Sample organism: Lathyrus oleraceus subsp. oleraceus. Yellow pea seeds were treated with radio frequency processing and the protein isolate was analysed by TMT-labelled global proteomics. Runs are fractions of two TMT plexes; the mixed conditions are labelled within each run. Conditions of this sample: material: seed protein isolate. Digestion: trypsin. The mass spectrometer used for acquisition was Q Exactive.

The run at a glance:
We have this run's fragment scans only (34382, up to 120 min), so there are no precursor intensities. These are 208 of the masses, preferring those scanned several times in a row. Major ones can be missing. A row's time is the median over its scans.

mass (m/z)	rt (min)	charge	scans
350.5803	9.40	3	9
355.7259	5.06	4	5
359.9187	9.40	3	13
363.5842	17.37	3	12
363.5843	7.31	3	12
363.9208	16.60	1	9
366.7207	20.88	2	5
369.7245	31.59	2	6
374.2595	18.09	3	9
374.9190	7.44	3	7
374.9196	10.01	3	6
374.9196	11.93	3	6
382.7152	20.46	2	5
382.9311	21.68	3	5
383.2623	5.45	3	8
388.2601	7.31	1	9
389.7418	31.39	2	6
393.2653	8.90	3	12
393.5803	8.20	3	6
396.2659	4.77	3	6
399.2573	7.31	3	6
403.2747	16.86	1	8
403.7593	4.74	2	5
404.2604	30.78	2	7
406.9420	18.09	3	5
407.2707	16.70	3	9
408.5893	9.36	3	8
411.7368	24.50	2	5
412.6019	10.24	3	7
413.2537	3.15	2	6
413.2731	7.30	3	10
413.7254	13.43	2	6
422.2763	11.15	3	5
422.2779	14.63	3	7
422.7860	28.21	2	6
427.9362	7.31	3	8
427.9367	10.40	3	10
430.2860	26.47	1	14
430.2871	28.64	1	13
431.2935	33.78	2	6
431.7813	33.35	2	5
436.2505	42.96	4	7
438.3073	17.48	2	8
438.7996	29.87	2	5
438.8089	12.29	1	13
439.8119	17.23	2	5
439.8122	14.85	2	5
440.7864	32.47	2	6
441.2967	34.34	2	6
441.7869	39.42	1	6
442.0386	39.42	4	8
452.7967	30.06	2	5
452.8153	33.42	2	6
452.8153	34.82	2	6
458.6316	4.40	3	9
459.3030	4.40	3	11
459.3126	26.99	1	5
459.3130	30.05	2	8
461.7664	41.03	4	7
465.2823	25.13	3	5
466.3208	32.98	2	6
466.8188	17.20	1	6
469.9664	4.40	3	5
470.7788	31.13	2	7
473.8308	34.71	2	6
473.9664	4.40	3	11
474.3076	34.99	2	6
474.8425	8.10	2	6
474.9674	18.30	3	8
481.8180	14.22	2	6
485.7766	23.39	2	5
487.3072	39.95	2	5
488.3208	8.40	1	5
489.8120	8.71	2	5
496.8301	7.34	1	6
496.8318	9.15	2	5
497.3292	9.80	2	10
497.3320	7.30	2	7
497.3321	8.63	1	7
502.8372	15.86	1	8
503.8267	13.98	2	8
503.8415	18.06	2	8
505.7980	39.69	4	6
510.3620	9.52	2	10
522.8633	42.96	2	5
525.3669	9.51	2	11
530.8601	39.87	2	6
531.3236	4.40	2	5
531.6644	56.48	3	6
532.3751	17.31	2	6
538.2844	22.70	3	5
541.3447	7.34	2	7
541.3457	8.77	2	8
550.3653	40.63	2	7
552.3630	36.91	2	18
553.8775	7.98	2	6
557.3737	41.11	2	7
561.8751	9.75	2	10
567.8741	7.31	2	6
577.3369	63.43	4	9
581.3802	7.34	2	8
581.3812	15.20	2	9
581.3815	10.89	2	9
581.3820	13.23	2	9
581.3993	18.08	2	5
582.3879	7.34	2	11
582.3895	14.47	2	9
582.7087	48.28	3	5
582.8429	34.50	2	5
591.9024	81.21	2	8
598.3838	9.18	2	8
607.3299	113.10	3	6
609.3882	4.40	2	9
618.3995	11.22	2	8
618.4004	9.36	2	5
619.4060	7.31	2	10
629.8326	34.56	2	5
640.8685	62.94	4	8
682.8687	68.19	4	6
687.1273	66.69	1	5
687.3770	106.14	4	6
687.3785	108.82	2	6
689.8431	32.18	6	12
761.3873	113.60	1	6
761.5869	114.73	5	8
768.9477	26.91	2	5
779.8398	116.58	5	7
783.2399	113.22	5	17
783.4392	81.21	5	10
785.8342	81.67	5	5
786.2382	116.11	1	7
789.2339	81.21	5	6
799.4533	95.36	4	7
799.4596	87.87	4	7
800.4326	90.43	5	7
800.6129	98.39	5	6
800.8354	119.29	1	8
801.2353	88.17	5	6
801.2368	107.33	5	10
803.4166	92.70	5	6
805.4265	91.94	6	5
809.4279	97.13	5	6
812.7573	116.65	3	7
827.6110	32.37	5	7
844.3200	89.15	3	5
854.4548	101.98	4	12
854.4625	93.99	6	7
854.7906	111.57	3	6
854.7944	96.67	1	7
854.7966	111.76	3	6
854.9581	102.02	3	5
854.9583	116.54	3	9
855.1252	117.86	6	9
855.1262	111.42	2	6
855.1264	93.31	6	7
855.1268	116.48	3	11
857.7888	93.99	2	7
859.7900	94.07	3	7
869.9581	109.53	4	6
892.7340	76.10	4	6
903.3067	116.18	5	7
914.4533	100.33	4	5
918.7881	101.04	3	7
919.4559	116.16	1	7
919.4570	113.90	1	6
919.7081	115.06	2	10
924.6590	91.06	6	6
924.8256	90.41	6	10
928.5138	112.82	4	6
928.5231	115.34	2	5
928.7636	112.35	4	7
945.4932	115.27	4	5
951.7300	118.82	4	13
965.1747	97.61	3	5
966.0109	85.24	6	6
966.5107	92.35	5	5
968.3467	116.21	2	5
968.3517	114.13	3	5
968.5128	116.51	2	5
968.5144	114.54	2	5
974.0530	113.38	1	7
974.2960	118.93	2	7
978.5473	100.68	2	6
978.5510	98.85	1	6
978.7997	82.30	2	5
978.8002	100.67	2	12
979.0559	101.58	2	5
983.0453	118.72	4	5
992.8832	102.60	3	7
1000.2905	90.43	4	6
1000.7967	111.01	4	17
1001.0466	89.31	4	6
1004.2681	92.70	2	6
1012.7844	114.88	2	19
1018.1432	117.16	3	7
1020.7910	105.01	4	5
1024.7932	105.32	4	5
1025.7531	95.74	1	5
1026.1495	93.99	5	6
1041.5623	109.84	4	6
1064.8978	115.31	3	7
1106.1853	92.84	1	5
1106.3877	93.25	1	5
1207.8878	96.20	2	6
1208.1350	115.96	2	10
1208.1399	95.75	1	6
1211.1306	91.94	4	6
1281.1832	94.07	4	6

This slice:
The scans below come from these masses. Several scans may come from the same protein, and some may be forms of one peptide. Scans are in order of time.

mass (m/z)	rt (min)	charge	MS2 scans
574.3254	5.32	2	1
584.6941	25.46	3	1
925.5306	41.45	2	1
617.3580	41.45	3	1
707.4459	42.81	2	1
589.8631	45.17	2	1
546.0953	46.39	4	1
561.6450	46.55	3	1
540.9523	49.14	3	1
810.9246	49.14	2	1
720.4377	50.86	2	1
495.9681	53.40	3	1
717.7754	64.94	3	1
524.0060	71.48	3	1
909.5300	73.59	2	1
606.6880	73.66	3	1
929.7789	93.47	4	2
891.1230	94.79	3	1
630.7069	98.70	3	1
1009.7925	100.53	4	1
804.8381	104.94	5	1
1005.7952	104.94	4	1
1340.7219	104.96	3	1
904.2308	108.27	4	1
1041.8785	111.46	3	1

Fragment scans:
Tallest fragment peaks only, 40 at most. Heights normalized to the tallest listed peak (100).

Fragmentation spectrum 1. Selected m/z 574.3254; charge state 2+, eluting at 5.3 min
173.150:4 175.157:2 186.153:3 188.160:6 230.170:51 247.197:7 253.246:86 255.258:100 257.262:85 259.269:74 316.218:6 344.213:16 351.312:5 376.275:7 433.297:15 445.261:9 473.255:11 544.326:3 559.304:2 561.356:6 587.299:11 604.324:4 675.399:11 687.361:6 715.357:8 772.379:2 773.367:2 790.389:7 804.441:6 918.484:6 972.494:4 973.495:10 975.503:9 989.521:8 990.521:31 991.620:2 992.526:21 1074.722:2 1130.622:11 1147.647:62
Peptide candidates:
1. [TMT6plex]-NGNAEGK[TMT6plex], probability 0.45
2. something else, probability 0.55
Ions assigned: 376.28 y1, 433.30 y2, 804.44 y6, 344.21 b1, 715.36 b5, 772.38 b6, 544.33 y3-H2O, 316.22 a1, 687.36 a5, 1147.65 precursor, 230.17 tag ion

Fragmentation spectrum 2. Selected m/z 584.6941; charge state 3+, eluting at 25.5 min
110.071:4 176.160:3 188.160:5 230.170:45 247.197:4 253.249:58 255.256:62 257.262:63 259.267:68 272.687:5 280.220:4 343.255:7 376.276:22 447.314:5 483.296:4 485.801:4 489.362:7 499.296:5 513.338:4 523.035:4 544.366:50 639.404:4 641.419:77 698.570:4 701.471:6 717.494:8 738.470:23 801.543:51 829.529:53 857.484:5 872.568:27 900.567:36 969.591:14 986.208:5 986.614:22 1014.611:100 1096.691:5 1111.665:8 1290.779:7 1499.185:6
Peptide candidates:
1. [TMT6plex]-K[TMT6plex]NQANPPPAK[TMT6plex], probability 0.99
Ions assigned: 376.28 y1, 447.31 y2, 544.37 y3, 272.69 y3++, 641.42 y4, 738.47 y5, 701.47 b2, 829.53 b3, 900.57 b4, 1014.61 b5, 1111.67 b6, 499.30 b5-NH3++, 801.54 a3, 872.57 a4, 986.61 a5, 230.17 tag ion

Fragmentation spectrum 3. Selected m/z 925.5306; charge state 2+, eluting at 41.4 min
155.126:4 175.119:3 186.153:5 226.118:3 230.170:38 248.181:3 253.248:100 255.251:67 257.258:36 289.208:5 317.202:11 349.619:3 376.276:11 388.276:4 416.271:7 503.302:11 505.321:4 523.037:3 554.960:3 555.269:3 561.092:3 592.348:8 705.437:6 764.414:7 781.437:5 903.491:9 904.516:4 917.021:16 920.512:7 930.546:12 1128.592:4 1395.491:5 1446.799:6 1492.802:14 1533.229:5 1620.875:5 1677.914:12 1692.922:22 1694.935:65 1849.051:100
Peptide candidates:
1. [TMT6plex]-SVSFNRPQLSEK[TMT6plex], probability 0.99
Ions assigned: 376.28 y1, 505.32 y2, 592.35 y3, 705.44 y4, 930.55 y6, 317.20 b1, 416.27 b2, 503.30 b3, 764.41 b5, 920.51 b6, 903.49 b6-NH3, 1128.59 b8-NH3, 289.21 a1, 388.28 a2, 917.02 precursor-NH3++, 230.17 tag ion

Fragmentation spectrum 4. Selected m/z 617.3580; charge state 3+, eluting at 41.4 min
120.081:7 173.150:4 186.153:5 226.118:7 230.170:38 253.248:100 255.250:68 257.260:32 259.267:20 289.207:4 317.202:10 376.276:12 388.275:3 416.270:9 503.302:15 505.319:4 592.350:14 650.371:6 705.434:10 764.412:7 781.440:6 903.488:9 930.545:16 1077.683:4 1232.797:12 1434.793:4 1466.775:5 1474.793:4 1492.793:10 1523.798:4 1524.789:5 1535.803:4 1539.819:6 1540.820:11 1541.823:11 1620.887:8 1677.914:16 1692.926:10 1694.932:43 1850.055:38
Same neutral mass as scan 3, at another charge and at about the same time. Recurring here: scan 3's b2, b3, b5, y1, y2, y3, y4 and y6.
Peptide candidates:
1. [TMT6plex]-SVSFNRPQLSEK[TMT6plex], probability 0.99
Ions assigned: 376.28 y1, 505.32 y2, 592.35 y3, 705.43 y4, 930.55 y6, 1434.79 y10, 317.20 b1, 416.27 b2, 503.30 b3, 650.37 b4, 764.41 b5, 1474.79 b11, 903.49 b6-NH3, 289.21 a1, 388.28 a2, 1850.06 precursor, 120.08 imm. F, 230.17 tag ion

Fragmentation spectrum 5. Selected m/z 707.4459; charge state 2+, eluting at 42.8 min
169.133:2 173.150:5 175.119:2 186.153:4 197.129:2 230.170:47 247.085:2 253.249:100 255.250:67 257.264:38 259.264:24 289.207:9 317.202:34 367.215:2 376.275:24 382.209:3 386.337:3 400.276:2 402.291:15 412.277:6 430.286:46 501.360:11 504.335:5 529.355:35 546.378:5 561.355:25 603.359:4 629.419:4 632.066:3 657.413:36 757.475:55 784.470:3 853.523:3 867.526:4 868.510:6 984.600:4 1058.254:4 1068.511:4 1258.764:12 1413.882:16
Peptide candidates:
1. [TMT6plex]-SLVQPVGQK[TMT6plex], probability 0.99
Ions assigned: 376.28 y1, 504.34 y2, 561.36 y3, 757.48 y5, 984.60 y7, 317.20 b1, 430.29 b2, 529.36 b3, 657.41 b4, 868.51 y6-NH3, 412.28 b2-H2O, 289.21 a1, 402.29 a2, 501.36 a3, 629.42 a4, 1413.88 precursor, 169.13 int. PV-CO, 197.13 int. PV, 382.21 int. QPVG, 230.17 tag ion

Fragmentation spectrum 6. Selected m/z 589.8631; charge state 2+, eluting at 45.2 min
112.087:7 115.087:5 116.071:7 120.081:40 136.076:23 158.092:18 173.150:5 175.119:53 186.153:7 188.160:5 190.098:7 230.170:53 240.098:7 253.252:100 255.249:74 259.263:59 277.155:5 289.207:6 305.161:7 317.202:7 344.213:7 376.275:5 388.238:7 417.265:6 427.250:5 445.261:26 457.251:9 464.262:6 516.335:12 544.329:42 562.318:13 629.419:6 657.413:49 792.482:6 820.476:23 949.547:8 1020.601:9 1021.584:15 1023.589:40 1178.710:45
Peptide candidates:
1. [TMT6plex]-SQVLYLAR, probability 0.90
Ions assigned: 175.12 y1, 317.20 b1, 445.26 b2, 544.33 b3, 657.41 b4, 820.48 b5, 158.09 y1-NH3, 427.25 b2-H2O, 289.21 a1, 417.27 a2, 516.34 a3, 629.42 a4, 792.48 a5, 1178.71 precursor, 112.09 imm. R-NH3, 136.08 imm. Y, 230.17 tag ion

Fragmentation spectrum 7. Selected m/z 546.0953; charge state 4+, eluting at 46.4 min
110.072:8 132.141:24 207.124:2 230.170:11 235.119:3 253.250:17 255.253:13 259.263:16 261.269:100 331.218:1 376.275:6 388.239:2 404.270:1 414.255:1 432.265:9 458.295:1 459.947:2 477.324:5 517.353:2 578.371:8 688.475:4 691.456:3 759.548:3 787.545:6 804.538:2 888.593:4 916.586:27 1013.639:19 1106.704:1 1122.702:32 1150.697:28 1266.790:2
Peptide candidates:
1. [TMT6plex]-TK[TMT6plex]VEPHVQLLTTK[TMT6plex], probability 0.99
Ions assigned: 376.28 y1, 477.32 y2, 578.37 y3, 691.46 y4, 804.54 y5, 331.22 b1, 688.48 b2, 787.55 b3, 916.59 b4, 1013.64 b5, 1150.70 b6, 459.95 b8+++, 759.55 a3, 888.59 a4, 1122.70 a6, 110.07 imm. H, 230.17 tag ion

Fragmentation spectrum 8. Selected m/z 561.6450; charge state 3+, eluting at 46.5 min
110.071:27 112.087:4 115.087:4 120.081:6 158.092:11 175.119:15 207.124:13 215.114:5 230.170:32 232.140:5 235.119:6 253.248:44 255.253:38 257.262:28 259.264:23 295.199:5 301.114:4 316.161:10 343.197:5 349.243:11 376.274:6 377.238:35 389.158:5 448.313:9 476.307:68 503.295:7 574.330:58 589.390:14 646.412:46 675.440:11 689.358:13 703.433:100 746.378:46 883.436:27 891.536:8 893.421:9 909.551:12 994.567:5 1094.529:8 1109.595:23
Peptide candidates:
1. [TMT6plex]-FVIGGPHGDAGLTGR, probability 0.99
Ions assigned: 175.12 y1, 232.14 y2, 503.30 y5, 574.33 y6, 689.36 y7, 746.38 y8, 883.44 y9, 1094.53 y12, 377.24 b1, 476.31 b2, 589.39 b3, 646.41 b4, 703.43 b5, 994.57 b8, 1109.60 b9, 158.09 y1-NH3, 215.11 y2-NH3, 316.16 y3-NH3, 349.24 a1, 448.31 a2, 675.44 a5, 207.12 int. PH-CO, 235.12 int. PH, 301.11 int. GDAG, 343.20 int. AGLT, 110.07 imm. H, 112.09 imm. R-NH3, 120.08 imm. F, 230.17 tag ion

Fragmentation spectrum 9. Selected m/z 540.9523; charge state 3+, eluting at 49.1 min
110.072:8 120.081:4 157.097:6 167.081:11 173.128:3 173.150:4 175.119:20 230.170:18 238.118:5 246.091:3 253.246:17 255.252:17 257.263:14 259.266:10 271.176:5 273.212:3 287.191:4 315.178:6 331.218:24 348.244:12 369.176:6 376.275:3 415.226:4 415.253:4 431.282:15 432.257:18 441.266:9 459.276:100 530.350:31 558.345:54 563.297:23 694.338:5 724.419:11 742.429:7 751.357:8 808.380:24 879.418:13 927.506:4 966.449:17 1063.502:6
Peptide candidates:
1. [TMT6plex]-TQVPSAGGMMGSLR, probability 0.99
Ions assigned: 175.12 y1, 432.26 y4, 563.30 y5, 694.34 y6, 751.36 y7, 808.38 y8, 879.42 y9, 966.45 y10, 1063.50 y11, 331.22 b1, 459.28 b2, 558.35 b3, 742.43 b5, 927.51 b8, 271.18 y2-NH3, 415.23 y4-NH3, 441.27 b2-H2O, 724.42 b5-H2O, 431.28 a2, 530.35 a3, 246.09 int. GGM, 230.17 tag ion

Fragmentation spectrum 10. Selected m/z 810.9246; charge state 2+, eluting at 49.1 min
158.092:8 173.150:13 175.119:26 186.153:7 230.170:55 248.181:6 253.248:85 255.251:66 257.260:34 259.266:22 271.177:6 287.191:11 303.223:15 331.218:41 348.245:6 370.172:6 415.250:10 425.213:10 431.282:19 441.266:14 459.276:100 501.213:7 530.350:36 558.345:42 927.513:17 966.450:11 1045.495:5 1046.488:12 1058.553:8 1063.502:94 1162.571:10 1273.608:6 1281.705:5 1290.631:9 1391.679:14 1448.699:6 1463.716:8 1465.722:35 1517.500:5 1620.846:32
Same neutral mass as scan 9, in a different charge state and at about the same time. Recurring here: scan 9's b1, b2, b3, b8, y1, y10 and y11.
Peptide candidates:
1. [TMT6plex]-TQVPSAGGMMGSLR, probability 0.99
Ions assigned: 175.12 y1, 966.45 y10, 1063.50 y11, 1162.57 y12, 1290.63 y13, 331.22 b1, 459.28 b2, 558.35 b3, 927.51 b8, 1058.55 b9, 158.09 y1-NH3, 271.18 y2-NH3, 1045.50 y11-H2O, 1273.61 y13-NH3, 441.27 b2-H2O, 303.22 a1, 431.28 a2, 530.35 a3, 1620.85 precursor, 370.17 int. PSAGG, 501.21 int. PSAGGM, 230.17 tag ion

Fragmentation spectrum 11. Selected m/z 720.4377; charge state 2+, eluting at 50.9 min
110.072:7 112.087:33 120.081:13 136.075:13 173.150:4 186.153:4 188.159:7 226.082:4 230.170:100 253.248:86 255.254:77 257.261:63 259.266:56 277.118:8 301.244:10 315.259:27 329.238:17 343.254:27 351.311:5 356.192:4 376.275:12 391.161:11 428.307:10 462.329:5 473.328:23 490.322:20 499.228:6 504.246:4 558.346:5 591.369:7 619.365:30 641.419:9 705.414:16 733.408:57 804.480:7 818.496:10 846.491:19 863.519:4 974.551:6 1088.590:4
Peptide candidates:
1. [TMT6plex]-VVVNYYPK[TMT6plex], probability 0.99
Ions assigned: 376.28 y1, 473.33 y2, 329.24 b1, 428.31 b2, 641.42 b4, 804.48 b5, 619.37 y3-NH3, 301.24 a1, 136.08 imm. Y, 230.17 tag ion

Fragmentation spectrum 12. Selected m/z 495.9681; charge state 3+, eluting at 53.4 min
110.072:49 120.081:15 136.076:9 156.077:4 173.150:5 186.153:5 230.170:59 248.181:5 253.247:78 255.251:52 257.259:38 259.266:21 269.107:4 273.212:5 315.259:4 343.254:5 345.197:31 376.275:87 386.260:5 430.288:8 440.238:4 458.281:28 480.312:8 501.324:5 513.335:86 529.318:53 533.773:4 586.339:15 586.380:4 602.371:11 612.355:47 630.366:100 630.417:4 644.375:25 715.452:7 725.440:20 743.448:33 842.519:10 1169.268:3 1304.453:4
Peptide candidates:
1. [TMT6plex]-DIATIVMHK[TMT6plex], probability 0.99
Ions assigned: 376.28 y1, 513.34 y2, 644.38 y3, 345.20 b1, 458.28 b2, 529.32 b3, 630.37 b4, 743.45 b5, 842.52 b6, 612.36 b4-H2O, 725.44 b5-H2O, 430.29 a2, 501.32 a3, 602.37 a4, 715.45 a5, 269.11 int. MH, 110.07 imm. H, 230.17 tag ion

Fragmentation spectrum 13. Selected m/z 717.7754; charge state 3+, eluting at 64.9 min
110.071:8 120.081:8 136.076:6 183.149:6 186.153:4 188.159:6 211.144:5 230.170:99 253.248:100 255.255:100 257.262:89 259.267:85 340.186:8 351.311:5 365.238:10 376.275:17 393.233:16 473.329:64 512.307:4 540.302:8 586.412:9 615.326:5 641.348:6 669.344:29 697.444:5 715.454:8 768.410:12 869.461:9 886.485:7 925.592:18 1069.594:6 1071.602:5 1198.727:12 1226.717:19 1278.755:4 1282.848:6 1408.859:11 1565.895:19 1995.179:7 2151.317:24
Peptide candidates:
1. [TMT6plex]-YFEVTK[TMT6plex]PIELPK[TMT6plex], probability 0.99
Ions assigned: 376.28 y1, 473.33 y2, 586.41 y3, 715.45 y4, 925.59 y6, 1282.85 y7, 393.23 b1, 540.30 b2, 669.34 b3, 768.41 b4, 869.46 b5, 1226.72 b6, 1565.90 b9, 697.44 y4-H2O, 365.24 a1, 512.31 a2, 641.35 a3, 1198.73 a6, 340.19 int. PIE, 120.08 imm. F, 136.08 imm. Y, 230.17 tag ion

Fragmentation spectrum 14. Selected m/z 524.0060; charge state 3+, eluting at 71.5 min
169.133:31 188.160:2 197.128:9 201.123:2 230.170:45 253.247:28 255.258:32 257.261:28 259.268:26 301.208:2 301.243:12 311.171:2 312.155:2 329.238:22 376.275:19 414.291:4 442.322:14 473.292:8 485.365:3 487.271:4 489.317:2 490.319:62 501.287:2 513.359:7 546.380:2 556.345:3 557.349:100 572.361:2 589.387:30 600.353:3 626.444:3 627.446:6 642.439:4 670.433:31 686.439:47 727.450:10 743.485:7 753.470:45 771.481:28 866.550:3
Peptide candidates:
1. [TMT6plex]-VLDLTIPVNK[TMT6plex], probability 0.90
Ions assigned: 376.28 y1, 490.32 y2, 589.39 y3, 686.44 y4, 329.24 b1, 442.32 b2, 557.35 b3, 670.43 b4, 771.48 b5, 473.29 y2-NH3, 572.36 y3-NH3, 753.47 b5-H2O, 866.55 b6-H2O, 301.24 a1, 642.44 a4, 743.49 a5, 169.13 int. PV-CO, 197.13 int. PV, 311.17 int. PVN, 230.17 tag ion

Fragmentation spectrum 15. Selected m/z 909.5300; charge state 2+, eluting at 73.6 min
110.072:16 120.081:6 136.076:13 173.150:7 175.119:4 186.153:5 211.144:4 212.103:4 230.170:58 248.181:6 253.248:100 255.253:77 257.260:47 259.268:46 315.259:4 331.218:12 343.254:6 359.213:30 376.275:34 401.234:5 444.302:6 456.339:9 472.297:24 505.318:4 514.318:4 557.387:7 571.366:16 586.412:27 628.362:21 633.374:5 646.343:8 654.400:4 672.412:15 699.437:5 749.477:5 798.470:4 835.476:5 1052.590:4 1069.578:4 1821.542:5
Peptide candidates:
1. [TMT6plex]-ELVTYFSYPIK[TMT6plex], probability 0.99
Ions assigned: 376.28 y1, 586.41 y3, 749.48 y4, 359.21 b1, 472.30 b2, 571.37 b3, 672.41 b4, 835.48 b5, 1069.58 b7, 654.40 b4-H2O, 331.22 a1, 444.30 a2, 120.08 imm. F, 136.08 imm. Y, 230.17 tag ion

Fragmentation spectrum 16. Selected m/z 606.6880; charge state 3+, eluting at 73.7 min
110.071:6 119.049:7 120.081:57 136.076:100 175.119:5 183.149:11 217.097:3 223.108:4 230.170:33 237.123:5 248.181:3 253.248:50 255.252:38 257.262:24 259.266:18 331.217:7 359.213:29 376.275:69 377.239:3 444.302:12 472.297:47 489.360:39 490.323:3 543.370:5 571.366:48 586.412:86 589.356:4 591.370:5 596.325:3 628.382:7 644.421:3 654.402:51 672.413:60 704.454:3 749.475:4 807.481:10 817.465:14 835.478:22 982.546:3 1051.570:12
Same neutral mass as scan 15, in a different charge state and at about the same time. Recurring here: that scan's b1, b2, b3, b4, b5, y1, y3 and y4.
Peptide candidates:
1. [TMT6plex]-ELVTYFSYPIK[TMT6plex], probability 0.99
Ions assigned: 376.28 y1, 489.36 y2, 586.41 y3, 749.48 y4, 359.21 b1, 472.30 b2, 571.37 b3, 672.41 b4, 835.48 b5, 982.55 b6, 654.40 b4-H2O, 817.47 b5-H2O, 1051.57 b7-H2O, 331.22 a1, 444.30 a2, 543.37 a3, 644.42 a4, 807.48 a5, 120.08 imm. F, 136.08 imm. Y, 230.17 tag ion

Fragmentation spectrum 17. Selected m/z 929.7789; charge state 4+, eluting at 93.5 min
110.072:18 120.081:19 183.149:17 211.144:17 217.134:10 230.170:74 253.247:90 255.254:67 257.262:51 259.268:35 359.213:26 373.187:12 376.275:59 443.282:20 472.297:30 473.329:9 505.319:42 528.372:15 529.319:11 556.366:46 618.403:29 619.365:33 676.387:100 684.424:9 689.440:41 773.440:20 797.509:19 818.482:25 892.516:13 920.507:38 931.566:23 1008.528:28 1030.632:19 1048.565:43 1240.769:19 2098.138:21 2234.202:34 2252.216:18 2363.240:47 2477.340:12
Peptide candidates:
1. [TMT6plex]-EIFGPFQVVTDYK[TMT6plex]DHQLPIVLEALEK[TMT6plex], probability 0.99
Ions assigned: 376.28 y1, 505.32 y2, 618.40 y3, 689.44 y4, 818.48 y5, 931.57 y6, 1030.63 y7, 1240.77 y9, 359.21 b1, 472.30 b2, 619.37 b3, 676.39 b4, 773.44 b5, 920.51 b6, 1048.57 b7, 2098.14 b14, 2363.24 b16, 892.52 a6, 183.15 int. LP-CO, 211.14 int. LP, 373.19 int. PFQ, 110.07 imm. H, 120.08 imm. F, 230.17 tag ion

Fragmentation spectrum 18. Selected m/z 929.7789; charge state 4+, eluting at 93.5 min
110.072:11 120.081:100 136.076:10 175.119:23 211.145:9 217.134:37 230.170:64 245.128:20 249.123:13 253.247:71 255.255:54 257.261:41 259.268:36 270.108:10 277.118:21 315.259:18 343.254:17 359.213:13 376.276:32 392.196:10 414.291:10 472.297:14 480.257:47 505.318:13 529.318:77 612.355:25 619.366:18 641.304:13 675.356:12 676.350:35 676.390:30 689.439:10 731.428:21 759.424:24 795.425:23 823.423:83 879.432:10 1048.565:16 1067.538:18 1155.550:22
The same precursor as scan 17 and at about the same time. Shared peaks include scan 17's b1, b2, b3, b4, b7, y1, y2 and y4.
Peptide candidates:
1. [TMT6plex]-EIFGPFQVVTDYK[TMT6plex]DHQLPIVLEALEK[TMT6plex], probability 0.90
Ions assigned: 376.28 y1, 505.32 y2, 689.44 y4, 359.21 b1, 472.30 b2, 619.37 b3, 676.39 b4, 1048.57 b7, 110.07 imm. H, 120.08 imm. F, 136.08 imm. Y, 230.17 tag ion

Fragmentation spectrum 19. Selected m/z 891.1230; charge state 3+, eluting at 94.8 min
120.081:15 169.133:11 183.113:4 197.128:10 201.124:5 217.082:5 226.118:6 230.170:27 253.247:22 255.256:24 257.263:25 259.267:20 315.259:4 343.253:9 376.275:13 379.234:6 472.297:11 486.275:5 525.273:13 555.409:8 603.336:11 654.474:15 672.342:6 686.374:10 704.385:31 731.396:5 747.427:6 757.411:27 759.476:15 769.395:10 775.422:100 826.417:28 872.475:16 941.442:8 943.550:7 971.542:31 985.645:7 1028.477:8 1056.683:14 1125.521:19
Peptide candidates:
1. [+229.1629]-IEMTAPVLSEVFPSDGPFC[+45.9877]K[+229.1629], probability 0.90
Ions assigned: 376.28 y1, 525.27 y2, 672.34 y3, 769.40 y4, 826.42 y5, 941.44 y6, 1028.48 y7, 1125.52 y8, 343.25 b1, 472.30 b2, 603.34 b3, 704.39 b4, 775.42 b5, 872.48 b6, 971.54 b7, 686.37 b4-H2O, 757.41 b5-H2O, 315.26 a1, 747.43 a5, 943.55 a7, 169.13 int. PV-CO, 183.11 int. LS-H2O, 197.13 int. PV, 201.12 int. LS, 217.08 int. SE, 120.08 imm. F, 230.17 tag ion

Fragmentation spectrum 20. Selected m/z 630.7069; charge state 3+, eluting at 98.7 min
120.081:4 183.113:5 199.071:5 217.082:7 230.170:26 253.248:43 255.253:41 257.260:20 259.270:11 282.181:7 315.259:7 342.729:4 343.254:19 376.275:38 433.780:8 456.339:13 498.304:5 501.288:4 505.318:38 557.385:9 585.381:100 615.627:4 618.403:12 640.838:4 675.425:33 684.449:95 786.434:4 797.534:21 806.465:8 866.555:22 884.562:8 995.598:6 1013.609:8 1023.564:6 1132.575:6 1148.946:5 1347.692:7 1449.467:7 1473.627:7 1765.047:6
Peptide candidates:
1. [TMT6plex]-LLEVLSEAMGLEK[TMT6plex], probability 0.99
Ions assigned: 376.28 y1, 505.32 y2, 618.40 y3, 675.43 y4, 806.47 y5, 343.25 b1, 456.34 b2, 585.38 b3, 684.45 b4, 797.53 b5, 884.56 b6, 1013.61 b7, 866.56 b6-H2O, 995.60 b7-H2O, 315.26 a1, 557.39 a3, 199.07 int. SE-H2O, 217.08 int. SE, 230.17 tag ion

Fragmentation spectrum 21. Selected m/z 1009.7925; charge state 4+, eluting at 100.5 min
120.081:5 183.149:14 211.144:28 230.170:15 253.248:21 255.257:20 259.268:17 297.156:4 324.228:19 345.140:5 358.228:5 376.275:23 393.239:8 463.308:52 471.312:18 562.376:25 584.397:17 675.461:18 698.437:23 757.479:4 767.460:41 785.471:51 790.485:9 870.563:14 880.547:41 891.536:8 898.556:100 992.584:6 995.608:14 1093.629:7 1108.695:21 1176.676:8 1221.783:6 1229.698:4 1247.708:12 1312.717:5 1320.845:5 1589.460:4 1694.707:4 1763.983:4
Peptide candidates:
1. [TMT6plex]-GALLNSLPLLVNSLTSSDEGADSAAVAM[Oxidation]TTTDLVSK[TMT6plex], probability 0.99
Ions assigned: 376.28 y1, 463.31 y2, 562.38 y3, 675.46 y4, 790.49 y5, 891.54 y6, 992.58 y7, 1093.63 y8, 358.23 b2, 471.31 b3, 584.40 b4, 698.44 b5, 785.47 b6, 898.56 b7, 995.61 b8, 1108.70 b9, 1221.78 b10, 1320.85 b11, 1247.71 y10-CH4SO, 767.46 b6-H2O, 880.55 b7-H2O, 757.48 a6, 870.56 a7, 183.15 int. LP-CO, 211.14 int. LP, 324.23 int. LPL, 345.14 int. ADSA, 230.17 tag ion

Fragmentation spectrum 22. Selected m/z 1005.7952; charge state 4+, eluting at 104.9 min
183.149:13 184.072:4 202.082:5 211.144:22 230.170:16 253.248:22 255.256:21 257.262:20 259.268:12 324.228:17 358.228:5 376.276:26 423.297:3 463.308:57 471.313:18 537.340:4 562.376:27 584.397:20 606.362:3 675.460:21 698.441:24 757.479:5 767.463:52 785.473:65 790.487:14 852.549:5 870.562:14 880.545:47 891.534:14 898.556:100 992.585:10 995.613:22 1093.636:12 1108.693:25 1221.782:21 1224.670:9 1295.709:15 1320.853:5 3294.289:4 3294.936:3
Compared with scan 21, this peptide measures about 15.99 Da lighter. Recurring here: scan 21's y1, y2, y3, y4, y5, y6, y7 and y8.
Peptide candidates:
1. [TMT6plex]-GALLNSLPLLVNSLTSSDEGADSAAVAMTTTDLVSK[TMT6plex], probability 0.99
Ions assigned: 376.28 y1, 463.31 y2, 562.38 y3, 675.46 y4, 790.49 y5, 891.53 y6, 992.59 y7, 1093.64 y8, 1224.67 y9, 1295.71 y10, 358.23 b2, 471.31 b3, 584.40 b4, 698.44 b5, 785.47 b6, 898.56 b7, 995.61 b8, 1108.69 b9, 1221.78 b10, 1320.85 b11, 767.46 b6-H2O, 880.55 b7-H2O, 757.48 a6, 870.56 a7, 183.15 int. LP-CO, 184.07 int. NS-H2O, 202.08 int. NS, 211.14 int. LP, 324.23 int. LPL, 423.30 int. PLLV, 537.34 int. PLLVN, 230.17 tag ion

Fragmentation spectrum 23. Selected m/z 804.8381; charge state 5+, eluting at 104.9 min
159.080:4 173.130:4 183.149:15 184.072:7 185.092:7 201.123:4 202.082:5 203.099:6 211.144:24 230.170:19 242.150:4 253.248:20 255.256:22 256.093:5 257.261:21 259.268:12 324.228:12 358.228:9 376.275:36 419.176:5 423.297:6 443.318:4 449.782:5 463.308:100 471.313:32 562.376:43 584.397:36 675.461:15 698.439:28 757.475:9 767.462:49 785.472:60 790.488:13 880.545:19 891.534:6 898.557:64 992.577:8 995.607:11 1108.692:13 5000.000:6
Same neutral mass as scan 22, at another charge and at about the same time. Recurring here: scan 22's b9, y1, y2, y3, y4, y5, y6 and y7.
Peptide candidates:
1. [TMT6plex]-GALLNSLPLLVNSLTSSDEGADSAAVAMTTTDLVSK[TMT6plex], probability 0.90
Ions assigned: 376.28 y1, 463.31 y2, 562.38 y3, 675.46 y4, 790.49 y5, 891.53 y6, 992.58 y7, 358.23 b2, 471.31 b3, 584.40 b4, 698.44 b5, 785.47 b6, 898.56 b7, 995.61 b8, 1108.69 b9, 767.46 b6-H2O, 880.55 b7-H2O, 443.32 a3, 757.48 a6, 173.13 int. SL-CO, 183.15 int. LP-CO, 184.07 int. NS-H2O, 201.12 int. SL, 202.08 int. NS, 211.14 int. LP, 242.15 int. AAV, 324.23 int. LPL, 419.18 int. TTTD, 423.30 int. PLLV, 230.17 tag ion

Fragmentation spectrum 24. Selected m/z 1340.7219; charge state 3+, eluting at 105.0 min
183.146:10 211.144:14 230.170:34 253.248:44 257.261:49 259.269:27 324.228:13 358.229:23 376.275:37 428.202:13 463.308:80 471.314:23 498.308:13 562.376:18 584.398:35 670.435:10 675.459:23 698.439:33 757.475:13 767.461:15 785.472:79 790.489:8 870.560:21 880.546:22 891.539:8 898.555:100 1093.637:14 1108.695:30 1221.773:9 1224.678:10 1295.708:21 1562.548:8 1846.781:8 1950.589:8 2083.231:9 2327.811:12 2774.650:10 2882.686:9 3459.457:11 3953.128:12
The same neutral mass as scan 22, in a different charge state and at about the same time. Recurring here: that scan's y2, y3, y4, y5, y6, y8, y9 and y10.
Peptide candidates:
1. [TMT6plex]-GALLNSLPLLVNSLTSSDEGADSAAVAMTTTDLVSK[TMT6plex], probability 0.90
Ions assigned: 376.28 y1, 463.31 y2, 562.38 y3, 675.46 y4, 790.49 y5, 891.54 y6, 1093.64 y8, 1224.68 y9, 1295.71 y10, 358.23 b2, 471.31 b3, 584.40 b4, 698.44 b5, 785.47 b6, 898.56 b7, 1108.70 b9, 1221.77 b10, 767.46 b6-H2O, 880.55 b7-H2O, 757.48 a6, 870.56 a7, 211.14 int. LP, 324.23 int. LPL, 230.17 tag ion

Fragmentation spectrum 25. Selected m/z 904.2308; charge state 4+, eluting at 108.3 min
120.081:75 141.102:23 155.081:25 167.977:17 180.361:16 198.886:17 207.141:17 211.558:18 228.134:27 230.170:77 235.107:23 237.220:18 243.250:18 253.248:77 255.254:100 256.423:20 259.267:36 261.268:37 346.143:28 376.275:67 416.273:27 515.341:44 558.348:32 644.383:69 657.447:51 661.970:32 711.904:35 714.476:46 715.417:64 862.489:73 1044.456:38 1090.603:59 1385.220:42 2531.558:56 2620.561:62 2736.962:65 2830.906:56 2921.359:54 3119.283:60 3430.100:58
Peptide candidates:
1. [TMT6plex]-SVVEAFLDSLPTM[Oxidation]FQDNVNLESAFGPALK[TMT6plex], probability 0.90
Ions assigned: 376.28 y1, 657.45 y4, 714.48 y5, 416.27 b2, 515.34 b3, 644.38 b4, 715.42 b5, 862.49 b6, 1090.60 b8, 346.14 int. PTM[Oxidation], 120.08 imm. F, 230.17 tag ion

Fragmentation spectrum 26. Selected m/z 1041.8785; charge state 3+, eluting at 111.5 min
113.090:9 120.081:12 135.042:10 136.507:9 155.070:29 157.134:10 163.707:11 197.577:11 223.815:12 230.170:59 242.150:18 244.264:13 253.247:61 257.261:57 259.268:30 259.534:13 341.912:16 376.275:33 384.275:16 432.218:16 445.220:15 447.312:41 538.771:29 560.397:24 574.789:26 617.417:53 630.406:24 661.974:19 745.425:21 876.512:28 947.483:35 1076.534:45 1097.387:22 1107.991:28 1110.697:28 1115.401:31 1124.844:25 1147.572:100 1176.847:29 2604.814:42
Peptide candidates:
1. [+229.1629]-ISSLDSDEAIQLQAC[+45.9877]LDAVMQGLAK[+229.1629], probability 0.90
Ions assigned: 376.28 y1, 447.31 y2, 560.40 y3, 617.42 y4, 876.51 y6, 630.41 b4, 745.43 b5, 947.48 b7, 1076.53 b8, 1147.57 b9, 242.15 int. GLA, 230.17 tag ion

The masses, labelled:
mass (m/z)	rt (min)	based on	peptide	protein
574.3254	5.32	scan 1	[TMT6plex]-NGNAEGK[TMT6plex] (only a guess)	-
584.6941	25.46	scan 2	[TMT6plex]-K[TMT6plex]NQANPPPAK[TMT6plex]	Heme-binding protein 2-like (A0A9D4XHW4)
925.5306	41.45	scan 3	[TMT6plex]-SVSFNRPQLSEK[TMT6plex]	DUF7733 domain-containing protein (A0A9D4WNB4)
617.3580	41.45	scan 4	[TMT6plex]-SVSFNRPQLSEK[TMT6plex]	DUF7733 domain-containing protein (A0A9D4WNB4)
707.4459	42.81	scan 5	[TMT6plex]-SLVQPVGQK[TMT6plex]	C2H2-type domain-containing protein (A0A9D4YMH2)
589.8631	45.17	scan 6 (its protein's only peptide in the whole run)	[TMT6plex]-SQVLYLAR	Signal recognition particle subunit SRP72 (A0A9D4VM97) (rests on one peptide)
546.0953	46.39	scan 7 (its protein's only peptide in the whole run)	[TMT6plex]-TK[TMT6plex]VEPHVQLLTTK[TMT6plex]	Uncharacterized protein (A0A9D4WKU0) (rests on one peptide)
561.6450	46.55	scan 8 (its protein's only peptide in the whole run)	[TMT6plex]-FVIGGPHGDAGLTGR	S-adenosylmethionine synthase (A0A9D4X7Z6) (rests on one peptide)
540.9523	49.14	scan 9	[TMT6plex]-TQVPSAGGMMGSLR	DUF7733 domain-containing protein (A0A9D4WNB4)
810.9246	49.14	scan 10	[TMT6plex]-TQVPSAGGMMGSLR	DUF7733 domain-containing protein (A0A9D4WNB4)
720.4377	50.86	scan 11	[TMT6plex]-VVVNYYPK[TMT6plex]	Naringenin,2-oxoglutarate 3-dioxygenase (A0A9D4XGB9)
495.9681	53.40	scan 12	[TMT6plex]-DIATIVMHK[TMT6plex]	C2H2-type domain-containing protein (A0A9D4YMH2)
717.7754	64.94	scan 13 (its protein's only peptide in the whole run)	[TMT6plex]-YFEVTK[TMT6plex]PIELPK[TMT6plex]	Peptide-N4-(N-acetyl-beta-glucosaminyl)asparagine amidase A (A0A9D4W040) (rests on one peptide)
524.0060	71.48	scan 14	[TMT6plex]-VLDLTIPVNK[TMT6plex]	-
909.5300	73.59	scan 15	[TMT6plex]-ELVTYFSYPIK[TMT6plex]	Naringenin,2-oxoglutarate 3-dioxygenase (A0A9D4XGB9)
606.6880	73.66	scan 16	[TMT6plex]-ELVTYFSYPIK[TMT6plex]	Naringenin,2-oxoglutarate 3-dioxygenase (A0A9D4XGB9)
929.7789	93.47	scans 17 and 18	[TMT6plex]-EIFGPFQVVTDYK[TMT6plex]DHQLPIVLEALEK[TMT6plex]	Aldehyde dehydrogenase domain-containing protein (A0A9D5ASE6)
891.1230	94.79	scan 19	[+229.1629]-IEMTAPVLSEVFPSDGPFC[+45.9877]K[+229.1629]	Heme-binding protein 2-like (A0A9D4XHW4)
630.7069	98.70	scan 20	[TMT6plex]-LLEVLSEAMGLEK[TMT6plex]	Naringenin,2-oxoglutarate 3-dioxygenase (A0A9D4XGB9)
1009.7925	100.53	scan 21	[TMT6plex]-GALLNSLPLLVNSLTSSDEGADSAAVAM[Oxidation]TTTDLVSK[TMT6plex]	glutamate N-acetyltransferase (A0A9D4W3I3)
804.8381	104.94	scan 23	[TMT6plex]-GALLNSLPLLVNSLTSSDEGADSAAVAMTTTDLVSK[TMT6plex]	glutamate N-acetyltransferase (A0A9D4W3I3)
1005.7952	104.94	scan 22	[TMT6plex]-GALLNSLPLLVNSLTSSDEGADSAAVAMTTTDLVSK[TMT6plex]	glutamate N-acetyltransferase (A0A9D4W3I3)
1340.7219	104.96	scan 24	[TMT6plex]-GALLNSLPLLVNSLTSSDEGADSAAVAMTTTDLVSK[TMT6plex]	glutamate N-acetyltransferase (A0A9D4W3I3)
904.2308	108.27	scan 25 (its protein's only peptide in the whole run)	[TMT6plex]-SVVEAFLDSLPTM[Oxidation]FQDNVNLESAFGPALK[TMT6plex]	Protein transport protein Sec24-like At3g07100 (A0A9D4XT39) (rests on one peptide)
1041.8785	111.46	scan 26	[+229.1629]-ISSLDSDEAIQLQAC[+45.9877]LDAVMQGLAK[+229.1629]	glutamate N-acetyltransferase (A0A9D4W3I3)

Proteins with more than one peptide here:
- Scans 2 and 19: 2 peptides of Heme-binding protein 2-like (KIW84_044210, A0A9D4XHW4). These scans cover residues 90-109 and 121-130 of its 219 residues.
- Scans 3, 4, 9 and 10: 2 peptides of DUF7733 domain-containing protein (KIW84_051905, A0A9D4WNB4). These scans cover residues 98-111 and 354-365 of its 368 residues.
- Scans 5 and 12: 2 peptides of C2H2-type domain-containing protein (KIW84_011028, A0A9D4YMH2). These scans cover residues 31-39 and 139-147 of its 386 residues.
- Scans 11, 15, 16 and 20: 3 peptides of Naringenin,2-oxoglutarate 3-dioxygenase (KIW84_043023, A0A9D4XGB9). These scans cover residues 130-140, 172-184 and 198-205 of its 375 residues.
- Scans 21, 22, 23, 24 and 26: 2 peptides of glutamate N-acetyltransferase (KIW84_061833, A0A9D4W3I3). These scans cover residues 216-251 and 338-362 of its 501 residues.